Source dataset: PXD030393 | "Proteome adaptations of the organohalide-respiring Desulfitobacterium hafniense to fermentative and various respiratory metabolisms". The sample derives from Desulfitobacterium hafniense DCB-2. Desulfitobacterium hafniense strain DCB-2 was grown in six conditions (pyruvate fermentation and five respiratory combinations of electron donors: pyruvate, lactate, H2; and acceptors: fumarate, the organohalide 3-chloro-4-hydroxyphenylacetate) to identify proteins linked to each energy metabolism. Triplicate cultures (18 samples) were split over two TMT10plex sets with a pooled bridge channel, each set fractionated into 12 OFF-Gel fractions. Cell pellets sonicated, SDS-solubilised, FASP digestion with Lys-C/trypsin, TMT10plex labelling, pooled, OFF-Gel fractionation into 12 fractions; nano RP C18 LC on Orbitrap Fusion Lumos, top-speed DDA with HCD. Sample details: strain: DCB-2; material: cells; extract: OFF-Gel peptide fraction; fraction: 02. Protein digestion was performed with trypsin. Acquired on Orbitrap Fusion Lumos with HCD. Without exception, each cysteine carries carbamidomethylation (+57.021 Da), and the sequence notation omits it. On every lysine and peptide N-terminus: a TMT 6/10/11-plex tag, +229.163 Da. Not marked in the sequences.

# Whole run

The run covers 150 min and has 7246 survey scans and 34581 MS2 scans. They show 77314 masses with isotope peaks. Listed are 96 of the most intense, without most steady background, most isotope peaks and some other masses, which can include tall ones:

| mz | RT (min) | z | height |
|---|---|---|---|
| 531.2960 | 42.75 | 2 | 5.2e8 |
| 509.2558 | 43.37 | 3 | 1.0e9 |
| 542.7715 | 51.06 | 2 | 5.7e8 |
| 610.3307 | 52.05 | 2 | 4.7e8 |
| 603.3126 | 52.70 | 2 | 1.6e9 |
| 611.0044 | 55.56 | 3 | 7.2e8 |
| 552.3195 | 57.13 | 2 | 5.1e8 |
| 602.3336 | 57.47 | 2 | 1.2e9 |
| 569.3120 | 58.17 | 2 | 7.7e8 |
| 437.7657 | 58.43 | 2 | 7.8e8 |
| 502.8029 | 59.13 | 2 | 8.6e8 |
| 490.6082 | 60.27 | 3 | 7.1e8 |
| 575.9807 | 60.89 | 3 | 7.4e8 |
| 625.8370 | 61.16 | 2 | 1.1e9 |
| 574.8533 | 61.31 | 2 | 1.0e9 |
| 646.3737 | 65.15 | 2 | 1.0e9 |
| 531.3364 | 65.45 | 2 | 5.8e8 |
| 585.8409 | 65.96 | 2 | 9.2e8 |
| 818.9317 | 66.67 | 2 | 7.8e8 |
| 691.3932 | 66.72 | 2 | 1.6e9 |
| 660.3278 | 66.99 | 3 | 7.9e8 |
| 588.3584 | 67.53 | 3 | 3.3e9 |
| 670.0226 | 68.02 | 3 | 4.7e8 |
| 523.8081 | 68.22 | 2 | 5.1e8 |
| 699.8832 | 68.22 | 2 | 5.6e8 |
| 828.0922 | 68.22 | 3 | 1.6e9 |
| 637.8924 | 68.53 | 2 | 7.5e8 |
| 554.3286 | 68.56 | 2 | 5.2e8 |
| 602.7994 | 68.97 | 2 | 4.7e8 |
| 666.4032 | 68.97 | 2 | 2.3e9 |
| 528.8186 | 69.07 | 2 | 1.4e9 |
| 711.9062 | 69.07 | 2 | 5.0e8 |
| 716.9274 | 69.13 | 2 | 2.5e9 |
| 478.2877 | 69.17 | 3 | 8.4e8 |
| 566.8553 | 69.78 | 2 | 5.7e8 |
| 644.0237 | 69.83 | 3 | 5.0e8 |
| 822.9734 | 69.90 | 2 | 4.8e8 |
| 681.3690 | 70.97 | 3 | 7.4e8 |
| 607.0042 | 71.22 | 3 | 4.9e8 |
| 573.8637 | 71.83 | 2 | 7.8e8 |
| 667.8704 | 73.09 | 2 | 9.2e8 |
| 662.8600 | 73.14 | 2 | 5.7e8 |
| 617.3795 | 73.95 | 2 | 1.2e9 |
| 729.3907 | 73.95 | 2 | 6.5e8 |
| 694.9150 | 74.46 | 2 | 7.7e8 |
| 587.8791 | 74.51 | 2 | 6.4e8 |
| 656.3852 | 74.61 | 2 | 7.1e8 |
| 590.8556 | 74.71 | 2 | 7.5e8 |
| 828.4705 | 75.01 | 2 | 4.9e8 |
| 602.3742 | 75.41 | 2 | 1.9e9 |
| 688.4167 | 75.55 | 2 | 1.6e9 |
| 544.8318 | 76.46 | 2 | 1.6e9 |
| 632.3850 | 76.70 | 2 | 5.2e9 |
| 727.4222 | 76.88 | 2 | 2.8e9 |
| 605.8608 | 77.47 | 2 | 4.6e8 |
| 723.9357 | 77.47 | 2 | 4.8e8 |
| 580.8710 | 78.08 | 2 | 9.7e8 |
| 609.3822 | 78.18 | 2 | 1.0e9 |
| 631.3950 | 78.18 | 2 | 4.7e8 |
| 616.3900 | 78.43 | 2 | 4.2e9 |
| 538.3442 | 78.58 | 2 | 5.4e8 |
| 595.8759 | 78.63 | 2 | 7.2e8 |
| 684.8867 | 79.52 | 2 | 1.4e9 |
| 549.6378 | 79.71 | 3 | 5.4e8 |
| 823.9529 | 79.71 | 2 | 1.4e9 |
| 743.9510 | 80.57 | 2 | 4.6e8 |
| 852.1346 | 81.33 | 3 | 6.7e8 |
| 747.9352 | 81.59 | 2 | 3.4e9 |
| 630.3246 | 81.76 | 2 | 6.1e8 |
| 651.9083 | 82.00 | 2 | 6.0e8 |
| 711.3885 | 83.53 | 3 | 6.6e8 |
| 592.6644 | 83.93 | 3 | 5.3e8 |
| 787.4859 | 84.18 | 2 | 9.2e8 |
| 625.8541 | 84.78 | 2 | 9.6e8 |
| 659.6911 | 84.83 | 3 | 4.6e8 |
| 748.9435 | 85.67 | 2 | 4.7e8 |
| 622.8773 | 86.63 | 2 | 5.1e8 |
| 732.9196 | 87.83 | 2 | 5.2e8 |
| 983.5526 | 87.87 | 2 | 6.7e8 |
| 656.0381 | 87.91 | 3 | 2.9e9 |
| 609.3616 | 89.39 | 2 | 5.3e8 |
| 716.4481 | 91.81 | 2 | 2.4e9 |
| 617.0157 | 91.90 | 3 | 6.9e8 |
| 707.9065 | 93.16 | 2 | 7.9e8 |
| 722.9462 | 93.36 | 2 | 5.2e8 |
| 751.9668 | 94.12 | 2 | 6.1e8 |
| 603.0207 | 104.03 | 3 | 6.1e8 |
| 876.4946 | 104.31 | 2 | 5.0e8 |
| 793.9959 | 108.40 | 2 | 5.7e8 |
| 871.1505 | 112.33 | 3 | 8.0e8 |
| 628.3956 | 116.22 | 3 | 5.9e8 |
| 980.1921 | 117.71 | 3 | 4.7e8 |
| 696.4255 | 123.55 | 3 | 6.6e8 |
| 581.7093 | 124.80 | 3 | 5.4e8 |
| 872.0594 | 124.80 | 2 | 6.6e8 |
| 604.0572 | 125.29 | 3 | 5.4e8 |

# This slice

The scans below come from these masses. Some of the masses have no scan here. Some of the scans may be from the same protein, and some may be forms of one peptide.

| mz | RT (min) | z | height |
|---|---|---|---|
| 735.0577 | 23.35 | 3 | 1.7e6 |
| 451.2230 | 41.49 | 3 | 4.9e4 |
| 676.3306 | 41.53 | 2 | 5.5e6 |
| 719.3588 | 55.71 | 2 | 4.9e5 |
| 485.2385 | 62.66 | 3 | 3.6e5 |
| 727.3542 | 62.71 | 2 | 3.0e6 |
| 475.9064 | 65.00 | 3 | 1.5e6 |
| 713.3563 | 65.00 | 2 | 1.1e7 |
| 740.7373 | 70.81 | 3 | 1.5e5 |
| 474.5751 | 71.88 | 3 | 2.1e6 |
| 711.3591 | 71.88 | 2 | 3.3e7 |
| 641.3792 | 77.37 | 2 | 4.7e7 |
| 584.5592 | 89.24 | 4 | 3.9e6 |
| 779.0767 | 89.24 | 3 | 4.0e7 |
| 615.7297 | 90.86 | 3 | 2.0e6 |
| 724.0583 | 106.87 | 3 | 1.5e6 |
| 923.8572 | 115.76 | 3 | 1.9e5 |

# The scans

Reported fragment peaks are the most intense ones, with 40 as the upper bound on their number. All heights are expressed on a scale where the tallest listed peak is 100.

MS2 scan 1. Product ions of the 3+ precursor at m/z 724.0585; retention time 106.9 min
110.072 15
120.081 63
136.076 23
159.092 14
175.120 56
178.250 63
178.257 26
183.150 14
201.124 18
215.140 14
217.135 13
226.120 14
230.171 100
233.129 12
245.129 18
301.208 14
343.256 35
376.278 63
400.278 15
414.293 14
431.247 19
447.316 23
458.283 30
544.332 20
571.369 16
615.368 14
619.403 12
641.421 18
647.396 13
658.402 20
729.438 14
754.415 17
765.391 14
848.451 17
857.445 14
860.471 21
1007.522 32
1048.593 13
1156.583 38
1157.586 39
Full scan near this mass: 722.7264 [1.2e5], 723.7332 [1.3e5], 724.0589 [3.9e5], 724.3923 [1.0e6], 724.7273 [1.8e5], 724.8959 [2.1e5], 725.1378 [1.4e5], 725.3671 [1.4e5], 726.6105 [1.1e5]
Possible peptides:
* IDLSAERPFFTVNFER	99%
Fragment ions: 175.120: y1 | 226.120: y3 2+ | 765.391: y6 | 1156.583: y9 | 343.256: b1 | 458.283: b2 | 571.369: b3 | 658.402: b4 | 729.438: b5 | 860.471: b13 2+ | 120.081: imm. F | 230.171: tag ion | 1157.586: y9 isotope

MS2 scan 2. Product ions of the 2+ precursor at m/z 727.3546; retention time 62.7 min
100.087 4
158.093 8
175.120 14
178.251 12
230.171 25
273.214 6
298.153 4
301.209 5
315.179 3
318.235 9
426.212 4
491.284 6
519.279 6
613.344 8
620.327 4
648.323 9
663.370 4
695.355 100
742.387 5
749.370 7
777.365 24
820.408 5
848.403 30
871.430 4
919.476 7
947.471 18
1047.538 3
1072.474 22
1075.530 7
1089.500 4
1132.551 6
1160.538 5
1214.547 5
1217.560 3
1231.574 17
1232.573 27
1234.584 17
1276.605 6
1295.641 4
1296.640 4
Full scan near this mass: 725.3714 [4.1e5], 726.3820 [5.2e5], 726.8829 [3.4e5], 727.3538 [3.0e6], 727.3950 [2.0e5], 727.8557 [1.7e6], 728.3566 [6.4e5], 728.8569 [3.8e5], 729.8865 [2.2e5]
Possible peptides:
* AW(+31.99)EEAVQGM(+15.99)R	90%
Fragment ions: 175.120: y1 | 301.209: b1 | 519.279: b2 | 648.323: b3 | 777.365: b4 | 848.403: b5 | 947.471: b6 | 1075.530: b7 | 1132.551: b8 | 158.093: y1-NH3 | 315.179: y3-CH4SO | 613.344: y6-CH4SO | 742.387: y7-CH4SO | 871.430: y8-CH4SO | 1089.500: y9-CH4SO | 273.214: a1 | 491.284: a2 | 620.327: a3 | 749.370: a4 | 820.408: a5 | 919.476: a6 | 1047.538: a7 | 695.355: precursor-CH4SO 2+ | 230.171: tag ion

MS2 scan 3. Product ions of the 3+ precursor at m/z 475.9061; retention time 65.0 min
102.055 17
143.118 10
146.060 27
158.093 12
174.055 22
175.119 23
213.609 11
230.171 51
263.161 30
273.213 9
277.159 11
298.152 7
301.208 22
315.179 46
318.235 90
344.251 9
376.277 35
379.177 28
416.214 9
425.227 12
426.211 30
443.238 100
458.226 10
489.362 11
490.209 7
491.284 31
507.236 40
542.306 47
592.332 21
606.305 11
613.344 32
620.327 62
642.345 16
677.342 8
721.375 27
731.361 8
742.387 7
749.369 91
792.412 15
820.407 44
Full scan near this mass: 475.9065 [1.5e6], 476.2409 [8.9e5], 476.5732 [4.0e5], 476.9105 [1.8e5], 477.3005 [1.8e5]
Relative to scan 2, the neutral mass is about 28.00 Da lighter. Recurring here: that scan's b1 and y1. Shifted by that mass: that scan's b2 to 491.284, b3 to 620.327, b4 to 749.369, b5 to 820.407.
Possible peptides:
* AW(+3.99)EEAVQGM(+15.99)R	90%
Fragment ions: 175.119: y1 | 379.177: y3 | 507.236: y4 | 606.305: y5 | 677.342: y6 | 301.208: b1 | 491.284: b2 | 620.327: b3 | 749.369: b4 | 820.407: b5 | 158.093: y1-NH3 | 315.179: y3-CH4SO | 443.238: y4-CH4SO | 490.209: y4-NH3 | 542.306: y5-CH4SO | 613.344: y6-CH4SO | 742.387: y7-CH4SO | 731.361: b4-H2O | 273.213: a1 | 592.332: a3 | 721.375: a4 | 792.412: a5 | 102.055: imm. E | 230.171: tag ion

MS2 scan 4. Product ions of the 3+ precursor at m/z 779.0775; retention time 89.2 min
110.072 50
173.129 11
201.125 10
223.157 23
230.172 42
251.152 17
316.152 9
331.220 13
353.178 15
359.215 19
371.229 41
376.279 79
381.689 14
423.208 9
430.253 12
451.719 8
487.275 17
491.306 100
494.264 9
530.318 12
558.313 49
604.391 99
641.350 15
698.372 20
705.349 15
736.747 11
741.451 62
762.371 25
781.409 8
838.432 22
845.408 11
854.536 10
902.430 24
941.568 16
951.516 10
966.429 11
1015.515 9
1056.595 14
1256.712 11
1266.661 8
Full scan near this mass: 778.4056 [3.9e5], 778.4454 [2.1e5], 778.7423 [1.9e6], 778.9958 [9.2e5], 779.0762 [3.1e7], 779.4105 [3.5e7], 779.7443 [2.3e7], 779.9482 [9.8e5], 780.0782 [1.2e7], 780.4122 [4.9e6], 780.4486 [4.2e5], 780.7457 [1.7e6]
Possible peptides:
* EAGAM(+15.99)GM(+15.99)GISLDSLHIDK	99%
Fragment ions: 376.279: y1 | 491.306: y2 | 604.391: y3 | 741.451: y4 | 371.229: y4 2+ | 854.536: y5 | 941.568: y6 | 1056.595: y7 | 1256.712: y9 | 359.215: b1 | 430.253: b2 | 487.275: b3 | 558.313: b4 | 705.349: b5 | 762.371: b6 | 966.429: b8 | 641.350: b5-CH4SO | 698.372: b6-CH4SO | 845.408: b7-CH4SO | 902.430: b8-CH4SO | 1015.515: b9-CH4SO | 331.220: a1 | 530.318: a4 | 173.129: internal IS-CO | 201.125: internal IS | 223.157: internal LH-CO | 251.152: internal LH | 316.152: internal SLD | 110.072: imm. H | 230.172: tag ion

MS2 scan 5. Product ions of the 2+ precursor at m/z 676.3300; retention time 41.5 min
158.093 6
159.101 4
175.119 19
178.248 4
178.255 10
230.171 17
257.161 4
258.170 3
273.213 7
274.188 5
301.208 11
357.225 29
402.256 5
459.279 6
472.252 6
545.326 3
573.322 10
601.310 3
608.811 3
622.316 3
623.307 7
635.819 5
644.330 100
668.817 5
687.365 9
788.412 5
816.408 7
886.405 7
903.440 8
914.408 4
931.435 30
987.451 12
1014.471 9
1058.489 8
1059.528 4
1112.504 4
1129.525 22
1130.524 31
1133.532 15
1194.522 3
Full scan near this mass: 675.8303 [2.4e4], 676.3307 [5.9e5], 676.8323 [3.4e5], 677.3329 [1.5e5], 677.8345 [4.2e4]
Possible peptides:
* ATGNNEDM(+15.99)VR	99%
Fragment ions: 175.119: y1 | 274.188: y2 | 301.208: b1 | 402.256: b2 | 459.279: b3 | 573.322: b4 | 687.365: b5 | 816.408: b6 | 931.435: b7 | 158.093: y1-NH3 | 257.161: y2-NH3 | 357.225: y3-CH4SO | 472.252: y4-CH4SO | 886.405: y8-CH4SO | 987.451: y9-CH4SO | 914.408: b7-NH3 | 1014.471: b8-CH4SO | 273.213: a1 | 545.326: a4 | 788.412: a6 | 903.440: a7 | 644.330: precursor-CH4SO 2+ | 230.171: tag ion

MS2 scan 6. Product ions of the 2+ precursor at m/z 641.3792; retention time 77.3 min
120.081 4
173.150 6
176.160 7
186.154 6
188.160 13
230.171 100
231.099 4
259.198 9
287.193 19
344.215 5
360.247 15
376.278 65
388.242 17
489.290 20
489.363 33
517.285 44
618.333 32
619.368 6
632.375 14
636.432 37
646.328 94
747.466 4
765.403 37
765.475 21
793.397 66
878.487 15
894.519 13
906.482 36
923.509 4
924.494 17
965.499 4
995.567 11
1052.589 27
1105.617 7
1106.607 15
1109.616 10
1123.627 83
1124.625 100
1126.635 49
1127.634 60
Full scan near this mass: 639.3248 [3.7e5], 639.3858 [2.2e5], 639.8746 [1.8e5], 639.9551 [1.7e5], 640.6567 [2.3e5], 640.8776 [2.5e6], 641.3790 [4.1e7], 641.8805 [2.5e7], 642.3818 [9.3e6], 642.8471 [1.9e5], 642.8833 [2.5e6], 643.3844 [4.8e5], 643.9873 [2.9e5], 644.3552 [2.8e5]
Possible peptides:
* GTEEFLK	99%
Fragment ions: 376.278: y1 | 489.363: y2 | 636.432: y3 | 765.475: y4 | 894.519: y5 | 995.567: y6 | 287.193: b1 | 388.242: b2 | 517.285: b3 | 646.328: b4 | 793.397: b5 | 906.482: b6 | 747.466: y4-H2O | 259.198: a1 | 360.247: a2 | 489.290: a3 | 618.333: a4 | 765.403: a5 | 878.487: a6 | 632.375: precursor-H2O 2+ | 231.099: internal TE | 120.081: imm. F | 230.171: tag ion

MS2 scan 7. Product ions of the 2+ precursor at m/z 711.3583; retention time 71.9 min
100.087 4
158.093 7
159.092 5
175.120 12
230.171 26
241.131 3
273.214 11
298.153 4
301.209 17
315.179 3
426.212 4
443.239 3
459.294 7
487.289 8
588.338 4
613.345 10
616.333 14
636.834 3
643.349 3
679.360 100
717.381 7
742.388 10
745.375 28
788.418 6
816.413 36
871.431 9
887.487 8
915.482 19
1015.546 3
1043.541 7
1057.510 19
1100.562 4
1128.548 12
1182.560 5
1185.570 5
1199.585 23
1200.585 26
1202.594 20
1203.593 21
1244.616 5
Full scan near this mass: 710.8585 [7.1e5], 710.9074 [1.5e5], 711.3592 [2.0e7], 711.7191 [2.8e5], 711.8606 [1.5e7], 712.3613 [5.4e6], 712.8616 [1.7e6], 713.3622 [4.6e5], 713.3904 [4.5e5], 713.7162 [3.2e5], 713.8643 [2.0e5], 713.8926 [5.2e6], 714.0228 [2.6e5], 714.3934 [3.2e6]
Against scan 3, the neutral mass is about 3.99 Da lighter. Recurring here: scan 3's b1 and y1. Moved by the same mass: scan 3's b2 to 487.289, b3 to 616.333, b4 to 745.375, b5 to 816.413.
Possible peptides:
* AWEEAVQGM(+15.99)R	99%
Fragment ions: 175.120: y1 | 301.209: b1 | 487.289: b2 | 616.333: b3 | 745.375: b4 | 816.413: b5 | 915.482: b6 | 1043.541: b7 | 1100.562: b8 | 158.093: y1-NH3 | 315.179: y3-CH4SO | 443.239: y4-CH4SO | 613.345: y6-CH4SO | 742.388: y7-CH4SO | 871.431: y8-CH4SO | 1057.510: y9-CH4SO | 273.214: a1 | 459.294: a2 | 588.338: a3 | 717.381: a4 | 788.418: a5 | 887.487: a6 | 1015.546: a7 | 679.360: precursor-CH4SO 2+ | 159.092: imm. W | 230.171: tag ion

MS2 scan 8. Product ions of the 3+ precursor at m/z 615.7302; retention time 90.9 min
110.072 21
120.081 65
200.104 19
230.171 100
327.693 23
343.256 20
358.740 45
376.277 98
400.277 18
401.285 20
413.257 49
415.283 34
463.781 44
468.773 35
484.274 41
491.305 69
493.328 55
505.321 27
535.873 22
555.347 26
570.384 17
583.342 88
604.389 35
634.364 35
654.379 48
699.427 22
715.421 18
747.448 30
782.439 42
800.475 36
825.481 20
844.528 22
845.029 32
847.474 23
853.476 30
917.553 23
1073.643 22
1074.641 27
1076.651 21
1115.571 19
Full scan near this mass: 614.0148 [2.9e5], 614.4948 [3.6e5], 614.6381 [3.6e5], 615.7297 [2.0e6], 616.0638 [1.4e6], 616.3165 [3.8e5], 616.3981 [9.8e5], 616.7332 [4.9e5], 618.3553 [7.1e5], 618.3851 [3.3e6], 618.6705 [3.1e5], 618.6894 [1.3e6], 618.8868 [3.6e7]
Possible peptides:
* KELVGIIEEK	99%
Fragment ions: 376.277: y1 | 505.321: y2 | 634.364: y3 | 747.448: y4 | 917.553: y6 | 358.740: b2 2+ | 415.283: b3 2+ | 493.328: b5 2+ | 230.171: tag ion

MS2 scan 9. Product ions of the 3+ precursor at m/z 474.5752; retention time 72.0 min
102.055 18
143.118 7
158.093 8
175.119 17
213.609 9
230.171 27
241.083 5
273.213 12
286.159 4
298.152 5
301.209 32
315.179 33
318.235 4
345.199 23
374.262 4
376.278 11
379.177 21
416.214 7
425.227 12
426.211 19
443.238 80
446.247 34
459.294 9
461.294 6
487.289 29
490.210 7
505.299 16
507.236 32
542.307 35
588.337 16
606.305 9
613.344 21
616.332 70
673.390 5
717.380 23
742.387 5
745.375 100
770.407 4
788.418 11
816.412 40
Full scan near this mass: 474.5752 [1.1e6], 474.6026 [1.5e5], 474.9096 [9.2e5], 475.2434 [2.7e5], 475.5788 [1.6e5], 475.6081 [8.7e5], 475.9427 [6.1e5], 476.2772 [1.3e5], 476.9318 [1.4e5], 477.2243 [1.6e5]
The same neutral mass as scan 7, in a different charge state and at about the same time. Shared peaks include scan 7's b1, b2, b3, b4, b5 and y1.
Possible peptides:
* AWEEAVQGM(+15.99)R	99%
Fragment ions: 175.119: y1 | 379.177: y3 | 507.236: y4 | 606.305: y5 | 301.209: b1 | 487.289: b2 | 616.332: b3 | 745.375: b4 | 816.412: b5 | 158.093: y1-NH3 | 315.179: y3-CH4SO | 443.238: y4-CH4SO | 490.210: y4-NH3 | 542.307: y5-CH4SO | 613.344: y6-CH4SO | 742.387: y7-CH4SO | 273.213: a1 | 459.294: a2 | 588.337: a3 | 717.380: a4 | 788.418: a5 | 102.055: imm. E | 230.171: tag ion

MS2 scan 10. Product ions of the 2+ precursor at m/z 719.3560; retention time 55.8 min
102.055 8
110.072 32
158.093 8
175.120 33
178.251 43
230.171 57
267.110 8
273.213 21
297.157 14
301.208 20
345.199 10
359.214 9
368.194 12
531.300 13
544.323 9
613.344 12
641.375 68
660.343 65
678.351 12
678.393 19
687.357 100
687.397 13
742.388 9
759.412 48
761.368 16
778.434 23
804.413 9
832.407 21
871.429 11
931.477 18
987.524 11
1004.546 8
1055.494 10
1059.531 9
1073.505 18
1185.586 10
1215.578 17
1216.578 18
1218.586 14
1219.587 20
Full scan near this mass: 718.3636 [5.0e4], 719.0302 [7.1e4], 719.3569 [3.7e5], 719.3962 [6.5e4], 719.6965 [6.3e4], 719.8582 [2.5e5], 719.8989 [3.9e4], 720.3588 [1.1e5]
Compared with scan 9, the neutral mass is about 15.99 Da heavier. The peaks in common include that scan's b1 and y1. Shifted by that mass: that scan's b4 to 761.368, b5 to 832.407.
Possible peptides:
* AW(+15.99)EEAVQGM(+15.99)R	70%
Fragment ions: 175.120: y1 | 301.208: b1 | 761.368: b4 | 832.407: b5 | 931.477: b6 | 1059.531: b7 | 158.093: y1-NH3 | 613.344: y6-CH4SO | 742.388: y7-CH4SO | 871.429: y8-CH4SO | 1073.505: y9-CH4SO | 273.213: a1 | 804.413: a5 | 687.357: precursor-CH4SO 2+ | 102.055: imm. E | 230.171: tag ion

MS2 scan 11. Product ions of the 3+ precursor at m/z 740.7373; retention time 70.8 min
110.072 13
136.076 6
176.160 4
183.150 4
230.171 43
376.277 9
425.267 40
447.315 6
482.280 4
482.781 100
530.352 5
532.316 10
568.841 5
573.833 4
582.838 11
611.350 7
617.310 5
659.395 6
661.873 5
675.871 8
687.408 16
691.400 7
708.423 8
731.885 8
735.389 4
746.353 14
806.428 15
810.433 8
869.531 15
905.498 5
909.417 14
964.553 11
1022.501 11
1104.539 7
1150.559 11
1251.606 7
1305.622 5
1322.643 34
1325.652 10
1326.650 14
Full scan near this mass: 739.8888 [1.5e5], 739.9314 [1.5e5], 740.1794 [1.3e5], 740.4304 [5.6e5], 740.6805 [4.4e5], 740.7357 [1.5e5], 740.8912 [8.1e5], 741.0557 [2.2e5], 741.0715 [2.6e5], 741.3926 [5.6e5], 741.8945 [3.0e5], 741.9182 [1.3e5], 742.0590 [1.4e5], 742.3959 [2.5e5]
Possible peptides: no reliable match

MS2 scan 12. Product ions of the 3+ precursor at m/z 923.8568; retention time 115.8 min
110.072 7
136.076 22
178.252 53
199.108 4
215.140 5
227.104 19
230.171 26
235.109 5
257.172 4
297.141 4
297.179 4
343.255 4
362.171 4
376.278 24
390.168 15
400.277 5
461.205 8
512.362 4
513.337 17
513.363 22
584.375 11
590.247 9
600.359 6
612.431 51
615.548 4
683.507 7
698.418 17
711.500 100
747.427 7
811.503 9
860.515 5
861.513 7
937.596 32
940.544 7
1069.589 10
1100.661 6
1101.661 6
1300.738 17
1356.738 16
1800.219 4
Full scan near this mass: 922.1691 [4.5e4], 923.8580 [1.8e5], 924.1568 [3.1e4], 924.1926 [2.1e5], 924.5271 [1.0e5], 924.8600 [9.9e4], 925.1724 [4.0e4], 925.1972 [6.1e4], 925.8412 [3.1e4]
Possible peptides:
* IGLVVPEYAEISSIEELNAHK	99%
Fragment ions: 376.278: y1 | 513.337: y2 | 257.172: y2 2+ | 584.375: y3 | 698.418: y4 | 811.503: y5 | 940.544: y6 | 1069.589: y7 | 1356.738: y10 | 343.255: b1 | 400.277: b2 | 513.363: b3 | 612.431: b4 | 711.500: b5 | 937.596: b7 | 1100.661: b8 | 1300.738: b10 | 683.507: a5 | 199.108: internal PE-CO | 227.104: internal PE | 235.109: internal YA | 390.168: internal PEY | 461.205: internal PEYA | 590.247: internal PEYAE | 110.072: imm. H | 136.076: imm. Y | 230.171: tag ion | 1101.661: b8 isotope

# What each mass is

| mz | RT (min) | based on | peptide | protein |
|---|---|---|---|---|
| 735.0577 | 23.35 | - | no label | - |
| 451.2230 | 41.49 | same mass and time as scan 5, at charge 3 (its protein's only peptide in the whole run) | ATGNNEDM(+15.99)VR | Inner-membrane translocator (B8FR71) (rests on one peptide) |
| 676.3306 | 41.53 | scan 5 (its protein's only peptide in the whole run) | ATGNNEDM(+15.99)VR | Inner-membrane translocator (B8FR71) (rests on one peptide) |
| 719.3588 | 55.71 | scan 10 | AW(+15.99)EEAVQGM(+15.99)R (uncertain) | Radical SAM domain protein (B8G2L8), if the peptide is right |
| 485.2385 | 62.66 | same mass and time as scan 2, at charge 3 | AW(+31.99)EEAVQGM(+15.99)R | Radical SAM domain protein (B8G2L8) |
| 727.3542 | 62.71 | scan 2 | AW(+31.99)EEAVQGM(+15.99)R | Radical SAM domain protein (B8G2L8) |
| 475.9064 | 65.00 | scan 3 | AW(+3.99)EEAVQGM(+15.99)R | Radical SAM domain protein (B8G2L8) |
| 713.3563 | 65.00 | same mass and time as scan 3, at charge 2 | AW(+3.99)EEAVQGM(+15.99)R | Radical SAM domain protein (B8G2L8) |
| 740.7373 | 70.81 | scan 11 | no label | - |
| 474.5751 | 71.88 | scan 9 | AWEEAVQGM(+15.99)R | Radical SAM domain protein (B8G2L8) |
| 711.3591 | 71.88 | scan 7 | AWEEAVQGM(+15.99)R | Radical SAM domain protein (B8G2L8) |
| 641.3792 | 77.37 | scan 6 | GTEEFLK | Rhamnan synthesis F (B8FVR3) |
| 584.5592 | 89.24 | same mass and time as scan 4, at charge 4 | EAGAM(+15.99)GM(+15.99)GISLDSLHIDK | Radical SAM domain protein (B8G2L8) |
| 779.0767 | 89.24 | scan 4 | EAGAM(+15.99)GM(+15.99)GISLDSLHIDK | Radical SAM domain protein (B8G2L8) |
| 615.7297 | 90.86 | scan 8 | KELVGIIEEK | Rhamnan synthesis F (B8FVR3) |
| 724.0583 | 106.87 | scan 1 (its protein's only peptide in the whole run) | IDLSAERPFFTVNFER | NUDIX hydrolase (B8FYG3) (rests on one peptide) |
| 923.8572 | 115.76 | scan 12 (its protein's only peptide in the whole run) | IGLVVPEYAEISSIEELNAHK | Substrate-binding region of ABC-type glycine betaine transport system (B8FTA5) (rests on one peptide) |

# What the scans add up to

- Scans 2, 3, 4, 7 and 9: 2 peptides of Radical SAM domain protein (Dhaf_3350, B8G2L8). These scans cover residues 96-113 and 123-132 of its 332 residues. Scan 10 may belong here too.
- Scans 6 and 8: 2 peptides of Rhamnan synthesis F (Dhaf_4462, B8FVR3). These scans cover residues 328-337 and 450-456 of its 606 residues.